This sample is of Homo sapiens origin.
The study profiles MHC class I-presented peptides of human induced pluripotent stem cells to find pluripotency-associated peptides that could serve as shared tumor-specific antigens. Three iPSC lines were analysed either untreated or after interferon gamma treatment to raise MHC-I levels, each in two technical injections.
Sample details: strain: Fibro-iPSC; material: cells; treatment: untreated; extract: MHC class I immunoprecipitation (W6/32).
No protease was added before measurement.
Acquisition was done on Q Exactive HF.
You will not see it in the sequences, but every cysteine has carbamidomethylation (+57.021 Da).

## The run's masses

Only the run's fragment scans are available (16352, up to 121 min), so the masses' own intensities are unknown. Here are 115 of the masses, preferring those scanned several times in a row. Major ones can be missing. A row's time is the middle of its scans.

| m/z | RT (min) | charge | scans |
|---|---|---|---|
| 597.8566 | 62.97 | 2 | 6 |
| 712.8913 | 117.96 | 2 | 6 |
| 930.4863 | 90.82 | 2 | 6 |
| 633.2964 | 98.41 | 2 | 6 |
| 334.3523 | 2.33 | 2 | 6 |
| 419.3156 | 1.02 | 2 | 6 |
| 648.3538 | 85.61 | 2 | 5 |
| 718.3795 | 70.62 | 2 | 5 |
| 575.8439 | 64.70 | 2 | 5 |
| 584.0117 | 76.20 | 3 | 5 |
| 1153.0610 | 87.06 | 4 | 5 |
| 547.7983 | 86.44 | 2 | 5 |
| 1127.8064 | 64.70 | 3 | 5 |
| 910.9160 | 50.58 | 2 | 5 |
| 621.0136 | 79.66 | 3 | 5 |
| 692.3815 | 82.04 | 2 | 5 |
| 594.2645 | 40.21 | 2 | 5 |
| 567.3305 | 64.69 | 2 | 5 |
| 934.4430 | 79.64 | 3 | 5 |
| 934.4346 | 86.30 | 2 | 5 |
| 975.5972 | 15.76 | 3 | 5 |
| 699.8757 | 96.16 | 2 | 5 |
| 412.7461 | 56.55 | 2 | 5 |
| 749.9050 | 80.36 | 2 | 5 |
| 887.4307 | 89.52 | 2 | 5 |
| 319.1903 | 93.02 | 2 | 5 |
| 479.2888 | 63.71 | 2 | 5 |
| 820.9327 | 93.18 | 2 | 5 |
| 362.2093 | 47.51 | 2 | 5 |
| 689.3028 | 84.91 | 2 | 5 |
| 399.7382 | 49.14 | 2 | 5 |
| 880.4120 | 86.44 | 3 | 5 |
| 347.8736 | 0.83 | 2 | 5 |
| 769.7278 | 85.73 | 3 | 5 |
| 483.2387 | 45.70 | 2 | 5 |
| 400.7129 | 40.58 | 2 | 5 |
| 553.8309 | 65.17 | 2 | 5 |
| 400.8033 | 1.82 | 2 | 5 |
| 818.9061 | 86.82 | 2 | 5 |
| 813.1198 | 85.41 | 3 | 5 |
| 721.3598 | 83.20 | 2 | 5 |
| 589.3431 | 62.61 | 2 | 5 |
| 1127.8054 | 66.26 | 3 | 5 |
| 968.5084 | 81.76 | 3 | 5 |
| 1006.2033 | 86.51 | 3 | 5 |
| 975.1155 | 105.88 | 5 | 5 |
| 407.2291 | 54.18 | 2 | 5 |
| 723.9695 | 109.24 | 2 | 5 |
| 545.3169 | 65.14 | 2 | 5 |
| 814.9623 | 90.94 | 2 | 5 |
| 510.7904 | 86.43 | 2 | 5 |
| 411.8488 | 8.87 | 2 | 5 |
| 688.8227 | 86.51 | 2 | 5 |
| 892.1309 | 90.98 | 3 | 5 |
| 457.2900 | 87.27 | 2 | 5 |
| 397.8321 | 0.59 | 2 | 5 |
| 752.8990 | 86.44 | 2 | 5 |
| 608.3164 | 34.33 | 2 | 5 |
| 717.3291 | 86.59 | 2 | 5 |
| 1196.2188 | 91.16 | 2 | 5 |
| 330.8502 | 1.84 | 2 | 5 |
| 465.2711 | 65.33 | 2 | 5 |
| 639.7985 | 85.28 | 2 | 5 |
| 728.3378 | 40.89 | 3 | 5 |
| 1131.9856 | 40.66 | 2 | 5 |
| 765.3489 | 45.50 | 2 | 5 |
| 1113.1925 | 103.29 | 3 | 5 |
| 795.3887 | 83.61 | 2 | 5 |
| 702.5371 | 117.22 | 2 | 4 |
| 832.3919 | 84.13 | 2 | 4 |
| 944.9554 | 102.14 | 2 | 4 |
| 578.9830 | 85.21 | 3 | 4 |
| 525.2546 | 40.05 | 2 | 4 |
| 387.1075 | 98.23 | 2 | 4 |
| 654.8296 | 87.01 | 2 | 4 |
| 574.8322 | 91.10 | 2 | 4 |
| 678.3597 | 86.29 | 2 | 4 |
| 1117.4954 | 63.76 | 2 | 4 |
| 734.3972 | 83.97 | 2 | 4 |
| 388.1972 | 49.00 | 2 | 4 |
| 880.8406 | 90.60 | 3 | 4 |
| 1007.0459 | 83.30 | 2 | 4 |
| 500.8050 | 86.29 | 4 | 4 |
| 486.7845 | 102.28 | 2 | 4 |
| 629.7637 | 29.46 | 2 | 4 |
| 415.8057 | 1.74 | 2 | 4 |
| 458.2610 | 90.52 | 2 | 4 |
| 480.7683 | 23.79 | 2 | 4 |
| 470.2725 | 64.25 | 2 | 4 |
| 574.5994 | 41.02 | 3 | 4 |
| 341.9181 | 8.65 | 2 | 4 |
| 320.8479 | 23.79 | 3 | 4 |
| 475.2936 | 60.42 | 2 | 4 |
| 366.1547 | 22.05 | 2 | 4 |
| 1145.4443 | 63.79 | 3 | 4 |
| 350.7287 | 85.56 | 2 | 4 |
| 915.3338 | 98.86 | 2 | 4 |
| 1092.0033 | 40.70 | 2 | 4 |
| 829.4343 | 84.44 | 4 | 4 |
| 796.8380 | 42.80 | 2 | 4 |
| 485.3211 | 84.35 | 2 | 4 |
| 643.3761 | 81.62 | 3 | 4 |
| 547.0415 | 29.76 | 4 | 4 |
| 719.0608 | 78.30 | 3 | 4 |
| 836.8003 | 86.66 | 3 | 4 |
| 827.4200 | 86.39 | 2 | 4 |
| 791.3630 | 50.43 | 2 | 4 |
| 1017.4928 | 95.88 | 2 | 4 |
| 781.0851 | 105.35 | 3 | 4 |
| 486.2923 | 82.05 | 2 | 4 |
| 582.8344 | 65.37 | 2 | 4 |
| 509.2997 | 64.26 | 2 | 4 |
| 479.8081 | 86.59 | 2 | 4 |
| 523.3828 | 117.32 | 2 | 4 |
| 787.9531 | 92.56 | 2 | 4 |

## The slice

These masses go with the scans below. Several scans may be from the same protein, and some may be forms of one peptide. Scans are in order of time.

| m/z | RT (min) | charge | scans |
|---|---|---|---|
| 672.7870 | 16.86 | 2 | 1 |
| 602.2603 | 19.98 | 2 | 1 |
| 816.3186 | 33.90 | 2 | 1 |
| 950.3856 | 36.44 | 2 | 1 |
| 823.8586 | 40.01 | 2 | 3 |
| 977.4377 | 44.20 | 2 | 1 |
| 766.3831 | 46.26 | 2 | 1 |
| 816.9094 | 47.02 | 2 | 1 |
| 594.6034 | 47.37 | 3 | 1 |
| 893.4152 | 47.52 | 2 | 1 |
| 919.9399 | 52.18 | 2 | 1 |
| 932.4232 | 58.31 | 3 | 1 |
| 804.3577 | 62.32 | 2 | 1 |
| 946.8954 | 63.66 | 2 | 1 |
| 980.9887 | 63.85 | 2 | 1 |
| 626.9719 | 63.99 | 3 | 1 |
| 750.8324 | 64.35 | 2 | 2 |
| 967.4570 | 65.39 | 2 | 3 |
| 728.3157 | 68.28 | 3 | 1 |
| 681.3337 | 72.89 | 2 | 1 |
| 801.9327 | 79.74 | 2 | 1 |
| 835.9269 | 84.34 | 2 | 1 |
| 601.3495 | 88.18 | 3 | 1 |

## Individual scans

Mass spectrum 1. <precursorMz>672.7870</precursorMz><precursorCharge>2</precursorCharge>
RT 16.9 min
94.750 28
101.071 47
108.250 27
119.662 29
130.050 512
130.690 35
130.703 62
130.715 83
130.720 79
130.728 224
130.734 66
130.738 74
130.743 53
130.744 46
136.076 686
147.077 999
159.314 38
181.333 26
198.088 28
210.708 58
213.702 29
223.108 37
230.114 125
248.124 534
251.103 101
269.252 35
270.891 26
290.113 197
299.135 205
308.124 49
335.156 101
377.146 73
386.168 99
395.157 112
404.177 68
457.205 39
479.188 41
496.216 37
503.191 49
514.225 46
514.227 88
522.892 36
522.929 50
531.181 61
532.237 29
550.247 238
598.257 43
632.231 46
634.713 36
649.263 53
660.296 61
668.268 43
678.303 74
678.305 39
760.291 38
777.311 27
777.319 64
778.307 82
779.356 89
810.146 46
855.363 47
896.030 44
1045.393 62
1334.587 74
Rank 1: GSYSGNTQGGTSTQ [very strong, 99%]
Protein: Heterogeneous nuclear ribonucleoprotein U-like protein 1 (HNRNPUL1, Q9BUJ2)
Interpreted peaks:
* 101.071 = imm Q
* 130.050 = y1-NH3
* 136.076 = imm Y
* 147.077 = y1
* 223.108 = int SY-CO
* 230.114 = y2-H2O
* 248.124 = y2
* 251.103 = int SY
* 290.113 = b3-H2O
* 308.124 = b3
* 335.156 = y3
* 377.146 = b4-H2O
* 395.157 = b4
* 532.237 = y6-H2O
* 550.247 = y6
* 649.263 = b7-H2O
* 660.296 = y7-H2O
* 678.305 = y7
* 777.319 = b8-H2O
* 778.307 = b8-NH3
* 779.356 = y8

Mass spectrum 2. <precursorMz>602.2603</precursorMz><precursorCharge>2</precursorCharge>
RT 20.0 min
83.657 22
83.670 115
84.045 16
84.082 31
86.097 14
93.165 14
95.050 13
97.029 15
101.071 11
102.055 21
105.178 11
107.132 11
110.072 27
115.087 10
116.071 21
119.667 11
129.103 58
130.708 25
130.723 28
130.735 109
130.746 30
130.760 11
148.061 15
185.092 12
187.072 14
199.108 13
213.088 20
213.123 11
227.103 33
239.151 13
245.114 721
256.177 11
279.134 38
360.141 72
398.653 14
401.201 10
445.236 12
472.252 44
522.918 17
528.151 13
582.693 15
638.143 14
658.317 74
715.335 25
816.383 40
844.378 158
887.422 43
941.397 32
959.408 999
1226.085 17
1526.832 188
Rank 1: VRTDGEGEDPE [very strong, 99%]
Protein: Immunity-related GTPase family Q protein (IRGQ, Q8WZA9)
Interpreted peaks:
* 84.045 = imm E-H2O
* 102.055 = imm E
* 148.061 = y1
* 185.092 = int DP-CO
* 187.072 = int GE
* 213.088 = int DP
* 227.103 = y2-H2O
* 239.151 = b2-NH3
* 245.114 = y2
* 256.177 = b2
* 360.141 = y3
* 472.252 = b4
* 658.317 = b6
* 715.335 = b7
* 816.383 = a8
* 844.378 = b8
* 941.397 = b9-H2O
* 959.408 = b9

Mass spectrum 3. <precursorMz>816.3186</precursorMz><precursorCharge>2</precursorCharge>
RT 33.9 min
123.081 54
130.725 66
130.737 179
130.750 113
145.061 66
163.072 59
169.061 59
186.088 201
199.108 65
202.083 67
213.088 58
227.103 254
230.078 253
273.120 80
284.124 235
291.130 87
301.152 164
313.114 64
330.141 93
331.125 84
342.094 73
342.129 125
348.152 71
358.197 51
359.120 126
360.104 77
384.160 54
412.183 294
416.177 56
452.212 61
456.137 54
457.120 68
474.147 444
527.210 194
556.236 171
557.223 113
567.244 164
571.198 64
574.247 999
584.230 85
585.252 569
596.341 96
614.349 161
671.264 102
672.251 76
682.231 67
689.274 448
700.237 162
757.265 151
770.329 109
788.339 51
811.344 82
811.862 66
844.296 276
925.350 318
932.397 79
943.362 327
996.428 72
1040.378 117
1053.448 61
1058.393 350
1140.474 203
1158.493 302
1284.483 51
Rank 1: NDEDPEGSVDPEGQGS [very strong, 99%]
Protein: Histone-binding protein RBBP4 (RBBP4, Q09028)
Interpreted peaks:
* 145.061 = y2-H2O
* 163.072 = y2
* 186.088 = int GQ
* 199.108 = int PE-CO
* 202.083 = a2
* 213.088 = int DP
* 227.103 = int PE
* 230.078 = b2
* 273.120 = y3-H2O
* 284.124 = int PEG
* 291.130 = y3
* 330.141 = y4-H2O
* 331.125 = a3
* 342.094 = b3-NH3
* 342.129 = int EDP
* 348.152 = y4
* 359.120 = b3
* 360.104 = int DED
* 412.183 = int PEGQ
* 456.137 = b4-H2O
* 457.120 = b4-NH3
* 474.147 = b4
* 556.236 = y6-H2O
* 557.223 = y6-NH3
* 571.198 = b5
* 574.247 = y6
* 585.252 = int PEGSVD
* 671.264 = y7-H2O
* 672.251 = y7-NH3
* 682.231 = b6-H2O
* 689.274 = y7
* 700.237 = b6
* 757.265 = b7
* 770.329 = y8-H2O
* 788.339 = y8
* 844.296 = b8
* 925.350 = b9-H2O
* 932.397 = y10
* 943.362 = b9
* 1040.378 = b10-H2O
* 1058.393 = b10
* 1140.474 = y12-H2O
* 1158.493 = y12
* 1284.483 = b12

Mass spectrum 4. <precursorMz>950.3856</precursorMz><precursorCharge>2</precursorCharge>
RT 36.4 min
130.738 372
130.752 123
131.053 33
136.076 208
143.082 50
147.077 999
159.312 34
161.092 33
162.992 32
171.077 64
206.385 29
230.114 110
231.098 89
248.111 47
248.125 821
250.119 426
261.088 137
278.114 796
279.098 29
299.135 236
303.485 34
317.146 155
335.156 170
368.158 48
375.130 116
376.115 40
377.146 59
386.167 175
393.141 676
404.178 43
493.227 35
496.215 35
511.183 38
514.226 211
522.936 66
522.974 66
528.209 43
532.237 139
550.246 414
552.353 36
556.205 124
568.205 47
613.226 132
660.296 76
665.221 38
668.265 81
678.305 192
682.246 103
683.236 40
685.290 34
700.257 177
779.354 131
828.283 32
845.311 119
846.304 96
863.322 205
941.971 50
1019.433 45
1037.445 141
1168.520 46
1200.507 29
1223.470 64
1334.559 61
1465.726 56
Against scan 1, this peptide measures about 555.20 Da heavier. Recurring here: scan 1's y1, y2, y3, y6, y7 and y8. Moved by the same mass: scan 1's b3 to 863.322 (b7 here).
Rank 1: NYDYGSYSGNTQGGTSTQ [very strong, 99%]
Protein: Heterogeneous nuclear ribonucleoprotein U-like protein 1 (HNRNPUL1, Q9BUJ2)
Interpreted peaks:
* 136.076 = imm Y
* 147.077 = y1
* 230.114 = y2-H2O
* 231.098 = y2-NH3
* 248.125 = y2
* 250.119 = a2
* 261.088 = b2-NH3
* 278.114 = b2
* 279.098 = int YD
* 317.146 = y3-H2O
* 335.156 = y3
* 375.130 = b3-H2O
* 376.115 = b3-NH3
* 393.141 = b3
* 493.227 = y5
* 528.209 = a4
* 532.237 = y6-H2O
* 550.246 = y6
* 556.205 = b4
* 613.226 = b5
* 660.296 = y7-H2O
* 678.305 = y7
* 682.246 = b6-H2O
* 683.236 = b6-NH3
* 700.257 = b6
* 779.354 = y8
* 845.311 = b7-H2O
* 863.322 = b7
* 1019.433 = y11-H2O
* 1037.445 = y11
* 1200.507 = y12

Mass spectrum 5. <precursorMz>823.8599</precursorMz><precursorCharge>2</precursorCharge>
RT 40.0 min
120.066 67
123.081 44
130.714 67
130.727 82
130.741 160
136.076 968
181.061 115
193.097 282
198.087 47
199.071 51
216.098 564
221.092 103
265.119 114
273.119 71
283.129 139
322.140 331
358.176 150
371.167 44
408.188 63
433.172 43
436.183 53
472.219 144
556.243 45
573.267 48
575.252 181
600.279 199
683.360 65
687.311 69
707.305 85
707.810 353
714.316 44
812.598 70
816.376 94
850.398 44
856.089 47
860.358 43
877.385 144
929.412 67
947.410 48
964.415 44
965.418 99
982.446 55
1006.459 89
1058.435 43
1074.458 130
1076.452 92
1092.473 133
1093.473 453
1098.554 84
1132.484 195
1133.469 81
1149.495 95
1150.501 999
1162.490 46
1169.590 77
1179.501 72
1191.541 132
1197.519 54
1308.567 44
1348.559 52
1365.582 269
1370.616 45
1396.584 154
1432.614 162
Rank 1: SQPPYNQGGYSQGYT [very strong, 99%]
Protein: Heterogeneous nuclear ribonucleoprotein U-like protein 1 (HNRNPUL1, Q9BUJ2)
Interpreted peaks:
* 120.066 = y1
* 136.076 = imm Y
* 198.087 = b2-H2O
* 199.071 = b2-NH3
* 216.098 = b2
* 265.119 = y2-H2O
* 273.119 = int SQG
* 283.129 = y2
* 322.140 = y3-H2O
* 358.176 = int PPY
* 436.183 = int GYSQ
* 472.219 = int PPYN
* 556.243 = b5-NH3
* 573.267 = b5
* 600.279 = int PPYNQ
* 687.311 = b6
* 929.412 = b9
* 1074.458 = y10
* 1092.473 = b10
* 1162.490 = b11-NH3
* 1179.501 = b11

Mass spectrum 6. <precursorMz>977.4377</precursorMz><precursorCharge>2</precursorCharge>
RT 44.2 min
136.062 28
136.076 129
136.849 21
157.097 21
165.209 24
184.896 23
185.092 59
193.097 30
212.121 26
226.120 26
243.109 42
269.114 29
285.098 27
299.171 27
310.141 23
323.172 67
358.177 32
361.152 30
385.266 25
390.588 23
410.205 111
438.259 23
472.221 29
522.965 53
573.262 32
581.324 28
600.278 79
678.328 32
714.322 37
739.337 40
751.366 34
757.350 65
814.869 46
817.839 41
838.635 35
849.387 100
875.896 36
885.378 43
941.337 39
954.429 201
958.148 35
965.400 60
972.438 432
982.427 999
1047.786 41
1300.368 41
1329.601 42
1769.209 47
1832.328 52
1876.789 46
Rank 1: SPPQPSYSQPPYNQGGYS [strong, 90%]
Protein: Heterogeneous nuclear ribonucleoprotein U-like protein 1 (HNRNPUL1, Q9BUJ2)
Interpreted peaks:
* 136.076 = imm Y
* 157.097 = a2
* 185.092 = b2
* 226.120 = int PQ
* 243.109 = int NQ
* 269.114 = y2
* 323.172 = int PPQ
* 358.177 = int PPY
* 410.205 = b4
* 472.221 = int PPYN
* 600.278 = int PPYNQ
* 739.337 = b7-H2O
* 757.350 = b7
* 885.378 = y8
* 954.429 = b9-H2O
* 965.400 = y9-NH3
* 972.438 = b9
* 982.427 = y9
* 1329.601 = b12

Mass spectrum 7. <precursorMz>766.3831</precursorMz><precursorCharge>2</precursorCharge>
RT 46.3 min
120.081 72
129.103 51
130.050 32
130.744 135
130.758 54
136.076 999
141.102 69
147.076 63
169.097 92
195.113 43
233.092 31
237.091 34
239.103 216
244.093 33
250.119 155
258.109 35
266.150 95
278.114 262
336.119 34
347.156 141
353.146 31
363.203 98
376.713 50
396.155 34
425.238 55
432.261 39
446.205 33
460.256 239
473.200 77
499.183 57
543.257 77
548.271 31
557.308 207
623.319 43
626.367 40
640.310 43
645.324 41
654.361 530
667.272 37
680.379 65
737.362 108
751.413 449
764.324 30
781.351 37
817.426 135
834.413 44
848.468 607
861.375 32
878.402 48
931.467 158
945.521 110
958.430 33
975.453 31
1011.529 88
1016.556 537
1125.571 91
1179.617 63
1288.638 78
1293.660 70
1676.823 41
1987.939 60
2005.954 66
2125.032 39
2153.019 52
Rank 1: APPPPPPPPPAYNYG [strong, 95%]
Protein: Heterogeneous nuclear ribonucleoprotein U-like protein 1 (HNRNPUL1, Q9BUJ2)
Interpreted peaks:
* 136.076 = imm Y
* 141.102 = a2
* 169.097 = b2
* 195.113 = int PP
* 239.103 = y2
* 250.119 = int YN-CO
* 266.150 = b3
* 278.114 = int YN
* 336.119 = y3-NH3
* 353.146 = y3
* 363.203 = b4
* 432.261 = a5
* 446.205 = int PAYN
* 460.256 = b5
* 499.183 = y4-NH3
* 543.257 = int PPAYN
* 557.308 = b6
* 623.319 = int PPPPAY
* 626.367 = a7
* 640.310 = int PPPAYN
* 654.361 = b7
* 667.272 = y6-NH3
* 751.413 = b8
* 764.324 = y7-NH3
* 781.351 = y7
* 848.468 = b9
* 861.375 = y8-NH3
* 878.402 = y8
* 945.521 = b10
* 958.430 = y9-NH3
* 975.453 = y9
* 1016.556 = b11
* 1179.617 = b12
* 1293.660 = b13

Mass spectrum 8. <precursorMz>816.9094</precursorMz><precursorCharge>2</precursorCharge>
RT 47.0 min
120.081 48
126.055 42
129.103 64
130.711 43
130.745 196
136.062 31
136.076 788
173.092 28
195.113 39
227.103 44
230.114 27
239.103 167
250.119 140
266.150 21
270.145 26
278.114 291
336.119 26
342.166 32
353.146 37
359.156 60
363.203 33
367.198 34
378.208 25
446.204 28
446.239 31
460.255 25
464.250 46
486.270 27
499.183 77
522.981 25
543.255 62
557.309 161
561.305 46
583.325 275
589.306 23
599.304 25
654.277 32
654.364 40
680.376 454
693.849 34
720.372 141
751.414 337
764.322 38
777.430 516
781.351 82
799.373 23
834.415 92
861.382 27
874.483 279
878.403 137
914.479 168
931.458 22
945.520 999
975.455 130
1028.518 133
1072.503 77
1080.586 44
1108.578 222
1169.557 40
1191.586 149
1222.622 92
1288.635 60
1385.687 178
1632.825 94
Against scan 7, this peptide measures about 101.05 Da heavier. Recurring here: scan 7's y2, y3, y7, y8 and y9. Moved by the same mass: scan 7's b2 to 270.145 (b3 here), b3 to 367.198 (b4 here), b4 to 464.250 (b5 here), b5 to 561.305 (b6 here).
Rank 1: TAPPPPPPPPPAYNYG [very strong, 99%]
Protein: Heterogeneous nuclear ribonucleoprotein U-like protein 1 (HNRNPUL1, Q9BUJ2)
Interpreted peaks:
* 136.076 = imm Y
* 173.092 = b2
* 239.103 = y2
* 266.150 = int APP
* 270.145 = b3
* 336.119 = y3-NH3
* 353.146 = y3
* 363.203 = int APPP
* 367.198 = b4
* 446.204 = int PAYN
* 446.239 = b5-H2O
* 460.255 = int PPPPA
* 464.250 = b5
* 486.270 = int PPPPP
* 499.183 = y4-NH3
* 543.255 = int PPAYN
* 557.309 = int PPPPPA
* 561.305 = b6
* 583.325 = int PPPPPP
* 764.322 = y7-NH3
* 781.351 = y7
* 861.382 = y8-NH3
* 878.403 = y8
* 975.455 = y9
* 1072.503 = y10
* 1169.557 = y11

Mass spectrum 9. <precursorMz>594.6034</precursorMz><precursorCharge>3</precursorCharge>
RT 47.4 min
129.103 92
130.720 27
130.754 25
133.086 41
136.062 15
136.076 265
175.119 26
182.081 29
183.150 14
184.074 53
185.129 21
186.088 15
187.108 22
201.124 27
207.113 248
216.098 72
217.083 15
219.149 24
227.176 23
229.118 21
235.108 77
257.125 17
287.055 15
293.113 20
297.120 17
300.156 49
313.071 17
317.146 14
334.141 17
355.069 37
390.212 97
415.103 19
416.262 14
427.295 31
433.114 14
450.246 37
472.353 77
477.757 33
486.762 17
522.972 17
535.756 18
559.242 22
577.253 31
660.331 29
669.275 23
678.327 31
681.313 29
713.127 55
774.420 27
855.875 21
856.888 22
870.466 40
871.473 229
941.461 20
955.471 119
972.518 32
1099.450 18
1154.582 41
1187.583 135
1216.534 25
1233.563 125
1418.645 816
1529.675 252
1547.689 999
Rank 1: AYEGQYDAYRDQFR [very strong, 99%]
Protein: A-kinase anchor protein 8-like (AKAP8L, Q9ULX6)
Interpreted peaks:
* 136.076 = imm Y
* 175.119 = y1
* 186.088 = int GQ
* 207.113 = a2
* 235.108 = b2
* 293.113 = int YE
* 450.246 = y3
* 535.756 = y8^2
* 681.313 = y10^2
* 855.875 = y13^2
* 955.471 = y7
* 1216.534 = y9-NH3
* 1233.563 = y9
* 1418.645 = y11
* 1529.675 = y12-H2O
* 1547.689 = y12

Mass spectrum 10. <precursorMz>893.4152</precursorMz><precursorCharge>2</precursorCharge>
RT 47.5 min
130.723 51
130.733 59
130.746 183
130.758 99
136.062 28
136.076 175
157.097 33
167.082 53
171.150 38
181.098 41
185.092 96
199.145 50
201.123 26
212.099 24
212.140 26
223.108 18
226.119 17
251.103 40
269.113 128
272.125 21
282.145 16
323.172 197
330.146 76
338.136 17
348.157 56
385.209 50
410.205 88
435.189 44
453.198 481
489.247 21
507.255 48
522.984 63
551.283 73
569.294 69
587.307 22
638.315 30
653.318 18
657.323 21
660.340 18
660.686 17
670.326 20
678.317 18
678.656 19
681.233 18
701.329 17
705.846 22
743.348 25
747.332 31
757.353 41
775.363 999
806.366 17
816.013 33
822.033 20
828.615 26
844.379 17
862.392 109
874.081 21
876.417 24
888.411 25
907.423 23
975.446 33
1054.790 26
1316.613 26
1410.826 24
Rank 1: TSTPTVSSYSPPQPSYS [strong, 90%]
Protein: Heterogeneous nuclear ribonucleoprotein U-like protein 1 (HNRNPUL1, Q9BUJ2)
Interpreted peaks:
* 136.076 = imm Y
* 157.097 = int SP-CO
* 167.082 = int SP-H2O
* 185.092 = int SP
* 201.123 = int TV
* 226.119 = int PQ
* 251.103 = y2-H2O
* 269.113 = y2
* 272.125 = b3-H2O
* 282.145 = int SPP
* 323.172 = int PPQ
* 330.146 = int YSP-H2O
* 338.136 = y3-H2O
* 348.157 = int YSP
* 385.209 = int PTVS
* 410.205 = int SPPQ
* 435.189 = y4-H2O
* 453.198 = y4
* 507.255 = int PPQPS
* 569.294 = b6-H2O
* 587.307 = b6
* 678.317 = y6
* 743.348 = b8-H2O
* 757.353 = y7-H2O
* 775.363 = y7
* 844.379 = y8-H2O
* 862.392 = y8
* 1316.613 = b13-NH3

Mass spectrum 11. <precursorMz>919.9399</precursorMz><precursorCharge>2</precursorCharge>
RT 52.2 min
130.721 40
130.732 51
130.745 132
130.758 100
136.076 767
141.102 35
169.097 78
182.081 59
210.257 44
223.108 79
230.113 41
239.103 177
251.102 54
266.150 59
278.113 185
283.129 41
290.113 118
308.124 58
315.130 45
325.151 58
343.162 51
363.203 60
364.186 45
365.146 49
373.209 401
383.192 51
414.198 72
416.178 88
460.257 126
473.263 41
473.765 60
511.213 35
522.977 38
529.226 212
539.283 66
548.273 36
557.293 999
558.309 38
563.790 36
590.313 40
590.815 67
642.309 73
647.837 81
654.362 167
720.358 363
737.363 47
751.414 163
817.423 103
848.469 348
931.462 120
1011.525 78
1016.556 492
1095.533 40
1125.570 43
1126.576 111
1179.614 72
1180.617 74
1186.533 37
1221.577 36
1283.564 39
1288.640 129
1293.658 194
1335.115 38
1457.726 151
Compared with scan 7, this peptide measures about 307.11 Da heavier. The peaks in common include that scan's b5, b7, b8, b9, b11, b12, b13 and y2.
Rank 1: APPPPPPPPPAYNYGSYG [very strong, 99%]
Protein: Heterogeneous nuclear ribonucleoprotein U-like protein 1 (HNRNPUL1, Q9BUJ2)
Interpreted peaks:
* 136.076 = imm Y
* 141.102 = a2
* 169.097 = b2
* 239.103 = y2
* 266.150 = b3
* 308.124 = y3-H2O
* 363.203 = b4
* 365.146 = y4-H2O
* 460.257 = b5
* 654.362 = b7
* 751.414 = b8
* 848.469 = b9
* 1016.556 = b11
* 1179.614 = b12
* 1180.617 = b12 M+1
* 1293.658 = b13

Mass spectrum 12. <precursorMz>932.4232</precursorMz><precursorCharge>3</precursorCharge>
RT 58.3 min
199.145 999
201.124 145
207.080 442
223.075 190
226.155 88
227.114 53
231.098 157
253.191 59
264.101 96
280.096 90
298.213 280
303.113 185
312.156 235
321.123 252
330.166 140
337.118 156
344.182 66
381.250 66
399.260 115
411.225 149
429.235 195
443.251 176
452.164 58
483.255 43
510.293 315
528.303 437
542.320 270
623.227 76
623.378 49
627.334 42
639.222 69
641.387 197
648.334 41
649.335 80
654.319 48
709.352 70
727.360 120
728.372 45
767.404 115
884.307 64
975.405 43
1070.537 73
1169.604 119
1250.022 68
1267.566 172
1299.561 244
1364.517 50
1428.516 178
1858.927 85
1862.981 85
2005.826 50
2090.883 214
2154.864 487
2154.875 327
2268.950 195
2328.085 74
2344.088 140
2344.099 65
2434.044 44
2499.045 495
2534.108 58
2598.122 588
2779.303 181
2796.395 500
Rank 1: no peptide assigned

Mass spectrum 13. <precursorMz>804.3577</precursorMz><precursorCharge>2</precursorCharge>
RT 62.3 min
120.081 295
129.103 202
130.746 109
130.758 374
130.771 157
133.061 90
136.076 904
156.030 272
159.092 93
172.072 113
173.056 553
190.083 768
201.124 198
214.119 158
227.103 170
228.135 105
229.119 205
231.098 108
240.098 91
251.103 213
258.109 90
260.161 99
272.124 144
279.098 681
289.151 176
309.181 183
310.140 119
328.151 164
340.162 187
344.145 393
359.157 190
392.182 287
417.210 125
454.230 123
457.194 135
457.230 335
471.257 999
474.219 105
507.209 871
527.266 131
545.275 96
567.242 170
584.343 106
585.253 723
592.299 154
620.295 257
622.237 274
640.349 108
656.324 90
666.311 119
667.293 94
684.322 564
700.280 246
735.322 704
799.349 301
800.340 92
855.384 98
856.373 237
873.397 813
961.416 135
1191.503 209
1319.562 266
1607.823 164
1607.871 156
Rank 1: YDIDLDPETEQVNG [very strong, 99%]
Protein: C-1-tetrahydrofolate synthase, cytoplasmic (MTHFD1, P11586)
Interpreted peaks:
* 136.076 = imm Y
* 172.072 = y2-H2O
* 173.056 = y2-NH3
* 190.083 = y2
* 201.124 = int DI-CO
* 214.119 = int VN
* 227.103 = int PE
* 228.135 = int QV
* 229.119 = int DI
* 231.098 = int ET
* 240.098 = int EQ-H2O
* 251.103 = a2
* 258.109 = int EQ
* 272.124 = y3-NH3
* 279.098 = b2
* 289.151 = y3
* 310.140 = int PET-H2O
* 328.151 = int PET
* 344.145 = int DID
* 359.157 = int TEQ
* 392.182 = b3
* 417.210 = y4
* 457.194 = int PETE
* 457.230 = int DIDL
* 507.209 = b4
* 585.253 = int PETEQ
* 592.299 = a5
* 620.295 = b5
* 684.322 = int PETEQV
* 735.322 = b6
* 855.384 = y8-H2O
* 856.373 = y8-NH3
* 873.397 = y8
* 961.416 = b8
* 1191.503 = b10
* 1319.562 = b11

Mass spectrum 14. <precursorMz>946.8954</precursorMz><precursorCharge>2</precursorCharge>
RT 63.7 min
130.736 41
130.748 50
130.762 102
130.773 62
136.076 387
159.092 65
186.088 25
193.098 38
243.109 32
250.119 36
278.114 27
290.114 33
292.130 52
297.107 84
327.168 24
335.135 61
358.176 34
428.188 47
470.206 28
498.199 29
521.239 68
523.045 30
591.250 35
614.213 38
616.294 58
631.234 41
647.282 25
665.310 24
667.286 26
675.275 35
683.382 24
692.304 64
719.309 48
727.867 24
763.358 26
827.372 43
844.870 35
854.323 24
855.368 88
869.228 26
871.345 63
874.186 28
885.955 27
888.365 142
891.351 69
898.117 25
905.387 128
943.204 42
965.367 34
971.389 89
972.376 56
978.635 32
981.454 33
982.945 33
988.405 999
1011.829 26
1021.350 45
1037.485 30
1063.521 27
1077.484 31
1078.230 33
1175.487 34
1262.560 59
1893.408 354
Rank 1: YQNQGQWPPYYGNYD [very strong, 99%]
Protein: Heterogeneous nuclear ribonucleoprotein U-like protein 1 (HNRNPUL1, Q9BUJ2)
Interpreted peaks:
* 136.076 = imm Y
* 159.092 = imm W
* 186.088 = int QG
* 243.109 = int QN
* 250.119 = int NY-CO
* 278.114 = int NY
* 292.130 = b2
* 297.107 = y2
* 335.135 = int YGN
* 358.176 = int PPY
* 428.188 = int QNQG
* 498.199 = int YYGN
* 521.239 = int PPYY
* 591.250 = b5
* 614.213 = y5-NH3
* 631.234 = y5
* 692.304 = int PPYYGN
* 719.309 = b6
* 888.365 = b7-NH3
* 891.351 = y7
* 905.387 = b7
* 988.405 = y8
* 1262.560 = b10

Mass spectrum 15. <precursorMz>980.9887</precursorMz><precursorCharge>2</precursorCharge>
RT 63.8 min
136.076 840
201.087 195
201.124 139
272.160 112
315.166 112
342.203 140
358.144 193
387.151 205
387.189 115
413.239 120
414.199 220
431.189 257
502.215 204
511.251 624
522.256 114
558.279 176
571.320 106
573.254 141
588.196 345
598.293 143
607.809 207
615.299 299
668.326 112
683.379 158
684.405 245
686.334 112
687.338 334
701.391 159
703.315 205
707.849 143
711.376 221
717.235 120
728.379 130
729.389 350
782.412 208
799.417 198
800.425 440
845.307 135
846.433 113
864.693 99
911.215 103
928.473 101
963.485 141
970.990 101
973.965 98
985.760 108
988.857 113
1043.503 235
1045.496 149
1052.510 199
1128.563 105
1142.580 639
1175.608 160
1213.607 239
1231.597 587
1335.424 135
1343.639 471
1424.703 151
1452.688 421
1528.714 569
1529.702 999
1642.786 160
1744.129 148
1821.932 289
Rank 1: SQVKGAIDEDVAEADIIST [very strong, 99%]
Protein: Serine/threonine-protein phosphatase 2A 55 kDa regulatory subunit B delta isoform (PPP2R2D, Q66LE6)
Interpreted peaks:
* 315.166 = b3
* 522.256 = b10^2
* 571.320 = b6
* 684.405 = b7
* 782.412 = b8-NH3
* 928.473 = b9
* 1043.503 = b10
* 1142.580 = b11
* 1213.607 = b12
* 1528.714 = b15

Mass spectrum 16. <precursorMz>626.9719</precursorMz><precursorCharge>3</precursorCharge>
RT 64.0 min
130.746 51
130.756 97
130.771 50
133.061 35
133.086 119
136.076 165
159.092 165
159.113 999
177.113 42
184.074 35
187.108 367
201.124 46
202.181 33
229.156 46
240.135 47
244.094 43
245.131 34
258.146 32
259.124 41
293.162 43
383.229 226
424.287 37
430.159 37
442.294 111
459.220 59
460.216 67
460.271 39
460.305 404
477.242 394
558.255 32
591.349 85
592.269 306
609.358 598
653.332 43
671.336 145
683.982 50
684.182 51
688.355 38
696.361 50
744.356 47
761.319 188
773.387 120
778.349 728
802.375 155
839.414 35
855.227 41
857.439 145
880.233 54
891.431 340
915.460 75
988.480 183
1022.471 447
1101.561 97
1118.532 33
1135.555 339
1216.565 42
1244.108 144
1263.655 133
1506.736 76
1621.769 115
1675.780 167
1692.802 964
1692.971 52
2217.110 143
Rank 1: SVADDQKLMIWDTRSN [very strong, 99%]
Protein: Histone-binding protein RBBP4 (RBBP4, Q09028) (or a close relative)
Interpreted peaks:
* 133.061 = y1
* 159.092 = imm W
* 159.113 = a2
* 187.108 = b2
* 240.135 = b3-H2O
* 244.094 = int DQ
* 245.131 = int LM
* 258.146 = b3
* 430.159 = int ADDQ
* 460.216 = y4-NH3
* 477.242 = y4
* 592.269 = y5
* 696.361 = y11^2
* 744.356 = b7
* 761.319 = y6-NH3
* 778.349 = y6
* 802.375 = y13-H2O^2
* 857.439 = b8
* 891.431 = y7
* 988.480 = b9
* 1022.471 = y8
* 1101.561 = b10
* 1118.532 = y9-NH3
* 1135.555 = y9
* 1263.655 = y10
* 1506.736 = y12
* 1621.769 = y13
* 1675.780 = y14-NH3
* 1692.802 = y14

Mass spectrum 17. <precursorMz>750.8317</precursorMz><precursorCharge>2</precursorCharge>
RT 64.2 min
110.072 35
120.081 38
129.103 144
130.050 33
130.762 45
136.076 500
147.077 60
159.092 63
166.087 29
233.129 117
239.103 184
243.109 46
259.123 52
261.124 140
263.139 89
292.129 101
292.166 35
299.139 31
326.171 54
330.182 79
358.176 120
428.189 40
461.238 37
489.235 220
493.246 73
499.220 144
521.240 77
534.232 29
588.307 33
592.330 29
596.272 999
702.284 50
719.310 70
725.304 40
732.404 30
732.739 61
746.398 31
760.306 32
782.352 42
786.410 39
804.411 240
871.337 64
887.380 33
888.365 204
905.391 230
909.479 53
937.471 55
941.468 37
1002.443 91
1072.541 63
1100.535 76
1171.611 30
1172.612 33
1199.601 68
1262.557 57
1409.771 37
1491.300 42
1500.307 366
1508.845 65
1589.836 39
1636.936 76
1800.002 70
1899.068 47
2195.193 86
Against scan 14, this peptide measures about 392.13 Da lighter. The peaks in common include scan 14's b2, b6, b7 and b10. Shifted by that mass: scan 14's y5 to 239.103 (y2 here), y7 to 499.220 (y4 here), y8 to 596.272 (y5 here).
Rank 1: YQNQGQWPPYYG [very strong, 99%]
Protein: Heterogeneous nuclear ribonucleoprotein U-like protein 1 (HNRNPUL1, Q9BUJ2)
Interpreted peaks:
* 136.076 = imm Y
* 159.092 = imm W
* 233.129 = int PY-CO
* 239.103 = y2
* 243.109 = int QN
* 261.124 = int PY
* 292.129 = b2
* 358.176 = int PPY
* 428.189 = int QNQG
* 499.220 = y4
* 521.240 = int PPYY
* 534.232 = b4
* 596.272 = y5
* 702.284 = b6-NH3
* 719.310 = b6
* 782.352 = y6
* 887.380 = b7-H2O
* 888.365 = b7-NH3
* 905.391 = b7
* 1002.443 = b8
* 1262.557 = b10

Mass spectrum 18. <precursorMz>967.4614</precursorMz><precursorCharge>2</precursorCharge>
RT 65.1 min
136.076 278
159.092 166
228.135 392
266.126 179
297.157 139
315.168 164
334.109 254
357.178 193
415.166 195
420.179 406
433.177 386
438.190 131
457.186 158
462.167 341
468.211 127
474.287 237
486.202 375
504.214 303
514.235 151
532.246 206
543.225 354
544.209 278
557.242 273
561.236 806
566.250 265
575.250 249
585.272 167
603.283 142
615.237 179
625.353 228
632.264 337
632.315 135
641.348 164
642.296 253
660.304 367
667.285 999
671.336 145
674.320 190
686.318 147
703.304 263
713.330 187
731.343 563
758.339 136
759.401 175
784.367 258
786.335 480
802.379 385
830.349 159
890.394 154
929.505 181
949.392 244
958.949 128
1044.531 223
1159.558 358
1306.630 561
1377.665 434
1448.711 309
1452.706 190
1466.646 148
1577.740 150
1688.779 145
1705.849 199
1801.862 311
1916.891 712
Rank 1: [Acetyl]-ADKEAAFDDAVEERVIN [very strong, 99%]
Protein: Histone-binding protein RBBP4 (RBBP4, Q09028)
Interpreted peaks:
* 228.135 = y2-H2O
* 357.178 = b3
* 468.211 = b4-H2O
* 758.339 = b7-NH3
* 759.401 = y6
* 890.394 = b8
* 929.505 = y8
* 958.949 = p-NH3^2
* 1044.531 = y9
* 1159.558 = y10
* 1306.630 = y11
* 1377.665 = y12
* 1448.711 = y13
* 1577.740 = y14
* 1688.779 = b15
* 1705.849 = y15
* 1801.862 = b16

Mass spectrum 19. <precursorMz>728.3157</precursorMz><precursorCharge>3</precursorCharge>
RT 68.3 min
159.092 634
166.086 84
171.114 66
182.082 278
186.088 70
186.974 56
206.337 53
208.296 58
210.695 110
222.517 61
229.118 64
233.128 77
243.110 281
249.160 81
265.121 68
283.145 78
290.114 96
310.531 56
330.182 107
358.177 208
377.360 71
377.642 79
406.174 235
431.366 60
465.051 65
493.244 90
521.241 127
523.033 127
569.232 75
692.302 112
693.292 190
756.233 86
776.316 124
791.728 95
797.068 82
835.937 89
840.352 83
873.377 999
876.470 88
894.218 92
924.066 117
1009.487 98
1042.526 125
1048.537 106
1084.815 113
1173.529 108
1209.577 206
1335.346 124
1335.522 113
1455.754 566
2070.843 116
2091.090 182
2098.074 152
Rank 1: NQYYQNQGQWPPYYGNY [strong, 90%]
Protein: Heterogeneous nuclear ribonucleoprotein U-like protein 1 (HNRNPUL1, Q9BUJ2)
Interpreted peaks:
* 159.092 = imm W
* 182.082 = y1
* 243.110 = b2
* 358.177 = int PPY
* 406.174 = b3
* 521.241 = int PPYY
* 569.232 = b4
* 692.302 = int PPYYGN
* 776.316 = y6
* 873.377 = y7

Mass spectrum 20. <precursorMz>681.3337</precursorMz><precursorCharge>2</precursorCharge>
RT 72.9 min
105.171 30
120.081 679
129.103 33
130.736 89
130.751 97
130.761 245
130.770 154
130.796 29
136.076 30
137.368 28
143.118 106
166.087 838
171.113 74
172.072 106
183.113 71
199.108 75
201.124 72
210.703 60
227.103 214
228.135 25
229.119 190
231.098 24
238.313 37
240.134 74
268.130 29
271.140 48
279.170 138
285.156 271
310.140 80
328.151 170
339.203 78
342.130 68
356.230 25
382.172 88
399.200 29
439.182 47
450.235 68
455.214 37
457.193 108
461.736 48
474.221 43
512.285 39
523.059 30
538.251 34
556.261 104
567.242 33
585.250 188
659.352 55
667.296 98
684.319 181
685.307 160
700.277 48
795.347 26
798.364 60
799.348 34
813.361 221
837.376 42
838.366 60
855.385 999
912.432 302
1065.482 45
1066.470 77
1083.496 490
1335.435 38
Rank 1: LDPETEQVNGLF [very strong, 99%]
Protein: C-1-tetrahydrofolate synthase, cytoplasmic (MTHFD1, P11586)
Interpreted peaks:
* 120.081 = imm F
* 143.118 = int GL-CO
* 166.087 = y1
* 171.113 = int GL
* 172.072 = int NG
* 199.108 = int PE-CO
* 201.124 = a2
* 227.103 = int PE
* 228.135 = int QV
* 229.119 = b2
* 231.098 = int ET
* 271.140 = int VNG
* 279.170 = y2
* 285.156 = int NGL
* 310.140 = int PET-H2O
* 328.151 = int PET
* 342.130 = int DPE
* 399.200 = int QVNG
* 450.235 = y4
* 455.214 = b4
* 457.193 = int PETE
* 538.251 = b5-H2O
* 556.261 = b5
* 585.250 = int PETEQ
* 667.296 = b6-H2O
* 684.319 = int PETEQV
* 685.307 = b6
* 795.347 = b7-H2O
* 813.361 = b7
* 912.432 = b8
* 1065.482 = b10-H2O
* 1066.470 = b10-NH3
* 1083.496 = b10

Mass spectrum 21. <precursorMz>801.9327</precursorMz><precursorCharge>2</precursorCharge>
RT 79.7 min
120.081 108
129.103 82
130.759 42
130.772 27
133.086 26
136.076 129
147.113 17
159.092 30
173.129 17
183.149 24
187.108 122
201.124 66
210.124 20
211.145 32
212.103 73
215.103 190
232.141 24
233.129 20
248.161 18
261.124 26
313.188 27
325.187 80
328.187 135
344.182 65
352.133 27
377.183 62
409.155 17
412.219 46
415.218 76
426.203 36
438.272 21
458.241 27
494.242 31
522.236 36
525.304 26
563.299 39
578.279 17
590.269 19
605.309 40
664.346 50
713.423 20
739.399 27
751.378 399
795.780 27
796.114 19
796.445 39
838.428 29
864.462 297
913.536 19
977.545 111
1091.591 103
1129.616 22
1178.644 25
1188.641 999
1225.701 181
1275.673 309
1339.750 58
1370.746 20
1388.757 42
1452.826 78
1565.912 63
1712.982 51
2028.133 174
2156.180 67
Rank 1: DVLSPNLISTSMLGR [very strong, 99%]
Protein: Ribonuclease H2 subunit A (RNASEH2A, O75792)
Interpreted peaks:
* 173.129 = int LS-CO
* 187.108 = a2
* 201.124 = int LS
* 212.103 = int PN
* 215.103 = b2
* 232.141 = y2
* 325.187 = int PNL
* 328.187 = b3
* 412.219 = int LSPN
* 415.218 = b4
* 438.272 = int PNLI
* 525.304 = int PNLIS
* 563.299 = y5
* 664.346 = y6
* 739.399 = b7
* 751.378 = y7
* 864.462 = y8
* 977.545 = y9
* 1091.591 = y10
* 1188.641 = y11
* 1275.673 = y12
* 1370.746 = y13-H2O
* 1388.757 = y13

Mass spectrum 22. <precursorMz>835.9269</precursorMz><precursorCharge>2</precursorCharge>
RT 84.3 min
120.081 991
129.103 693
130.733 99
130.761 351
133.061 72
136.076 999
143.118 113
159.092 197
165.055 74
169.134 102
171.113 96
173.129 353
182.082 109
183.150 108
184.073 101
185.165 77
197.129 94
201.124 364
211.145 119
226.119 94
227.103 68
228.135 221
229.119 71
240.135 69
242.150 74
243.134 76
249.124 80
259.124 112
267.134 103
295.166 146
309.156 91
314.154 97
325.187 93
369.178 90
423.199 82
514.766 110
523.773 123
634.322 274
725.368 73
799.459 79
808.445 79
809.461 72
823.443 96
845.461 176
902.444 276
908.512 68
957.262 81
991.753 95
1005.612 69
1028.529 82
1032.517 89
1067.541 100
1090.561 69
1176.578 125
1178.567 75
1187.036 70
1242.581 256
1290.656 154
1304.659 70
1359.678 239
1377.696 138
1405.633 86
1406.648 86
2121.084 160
Rank 1: VQKYDPINSMLSIY [strong, 90%]
Protein: Growth hormone-inducible transmembrane protein (GHITM, Q9H3K2)
Interpreted peaks:
* 136.076 = imm Y
* 182.082 = y1
* 228.135 = b2
* 295.166 = y2
* 325.187 = int PIN
* 634.322 = b5
* 1176.578 = b10

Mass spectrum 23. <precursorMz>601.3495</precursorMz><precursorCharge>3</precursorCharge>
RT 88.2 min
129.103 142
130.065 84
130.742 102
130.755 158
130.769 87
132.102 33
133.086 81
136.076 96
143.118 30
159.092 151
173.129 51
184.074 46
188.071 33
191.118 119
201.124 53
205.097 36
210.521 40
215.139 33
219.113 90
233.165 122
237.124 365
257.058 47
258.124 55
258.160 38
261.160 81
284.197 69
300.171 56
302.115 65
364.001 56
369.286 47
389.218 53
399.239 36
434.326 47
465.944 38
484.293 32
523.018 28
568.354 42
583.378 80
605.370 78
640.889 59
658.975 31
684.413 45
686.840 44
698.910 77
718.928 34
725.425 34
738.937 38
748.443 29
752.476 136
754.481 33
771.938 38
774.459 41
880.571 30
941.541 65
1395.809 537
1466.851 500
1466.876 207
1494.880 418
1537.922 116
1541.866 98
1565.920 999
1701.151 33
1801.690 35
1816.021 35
Rank 1: [Acetyl]-AGRKLALKTIDWVAFA [strong, 90%]
Protein: ATP synthase peripheral stalk subunit d, mitochondrial (ATP5PD, O75947)
Interpreted peaks:
* 159.092 = imm W
* 215.139 = int TI
* 219.113 = y2-H2O
* 237.124 = y2
* 302.115 = int DW
* 389.218 = y4-H2O
* 568.354 = b5
* 605.370 = b11^2
* 738.937 = b13-H2O^2
* 752.476 = b7
* 774.459 = b14-H2O^2
* 880.571 = b8
* 1395.809 = b12
* 1466.876 = a13
* 1494.880 = b13
* 1537.922 = a14
* 1565.920 = b14

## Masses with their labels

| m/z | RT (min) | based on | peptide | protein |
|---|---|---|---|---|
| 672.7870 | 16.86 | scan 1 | GSYSGNTQGGTSTQ | HNRNPUL1 |
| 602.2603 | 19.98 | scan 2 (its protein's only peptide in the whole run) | VRTDGEGEDPE | IRGQ (rests on one peptide) |
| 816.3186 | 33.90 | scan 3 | NDEDPEGSVDPEGQGS | RBBP4 |
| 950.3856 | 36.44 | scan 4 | NYDYGSYSGNTQGGTSTQ | HNRNPUL1 |
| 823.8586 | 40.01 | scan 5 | SQPPYNQGGYSQGYT | HNRNPUL1 |
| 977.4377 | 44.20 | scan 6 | SPPQPSYSQPPYNQGGYS | HNRNPUL1 |
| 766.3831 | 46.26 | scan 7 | APPPPPPPPPAYNYG | HNRNPUL1 |
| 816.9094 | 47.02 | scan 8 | TAPPPPPPPPPAYNYG | HNRNPUL1 |
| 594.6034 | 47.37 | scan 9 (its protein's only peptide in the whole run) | AYEGQYDAYRDQFR | AKAP8L (rests on one peptide) |
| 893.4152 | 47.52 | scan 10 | TSTPTVSSYSPPQPSYS | HNRNPUL1 |
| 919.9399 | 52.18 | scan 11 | APPPPPPPPPAYNYGSYG | HNRNPUL1 |
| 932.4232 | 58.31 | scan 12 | unknown | - |
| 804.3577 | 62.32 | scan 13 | YDIDLDPETEQVNG | MTHFD1 |
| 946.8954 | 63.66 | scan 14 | YQNQGQWPPYYGNYD | HNRNPUL1 |
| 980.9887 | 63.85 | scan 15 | SQVKGAIDEDVAEADIIST | PPP2R2D |
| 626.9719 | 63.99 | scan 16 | SVADDQKLMIWDTRSN | RBBP4 (or a close relative) |
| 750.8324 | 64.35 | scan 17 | YQNQGQWPPYYG | HNRNPUL1 |
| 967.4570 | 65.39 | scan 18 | [Acetyl]-ADKEAAFDDAVEERVIN | RBBP4 |
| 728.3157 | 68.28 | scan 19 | NQYYQNQGQWPPYYGNY | HNRNPUL1 |
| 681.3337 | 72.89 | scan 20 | LDPETEQVNGLF | MTHFD1 |
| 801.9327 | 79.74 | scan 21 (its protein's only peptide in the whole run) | DVLSPNLISTSMLGR | RNASEH2A (rests on one peptide) |
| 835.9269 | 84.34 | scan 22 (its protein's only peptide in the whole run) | VQKYDPINSMLSIY | GHITM (rests on one peptide) |
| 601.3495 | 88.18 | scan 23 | [Acetyl]-AGRKLALKTIDWVAFA | ATP5PD |

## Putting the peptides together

- Scans 1, 4, 5, 6, 7, 8, 10, 11, 14, 17 and 19: 11 peptides of Heterogeneous nuclear ribonucleoprotein U-like protein 1 (HNRNPUL1, Q9BUJ2). These scans cover residues 742-790 and 824-856 of its 856 residues.
- Scans 3, 16 and 18: 3 peptides of Histone-binding protein RBBP4 (RBBP4, Q09028). These scans cover residues 2-18, 245-260 and 410-425 of its 425 residues. 1 of the peptides could also come from a close relative.
- Scans 13 and 20: 2 peptides of C-1-tetrahydrofolate synthase, cytoplasmic (MTHFD1, P11586). These scans cover residues 920-935 of its 935 residues.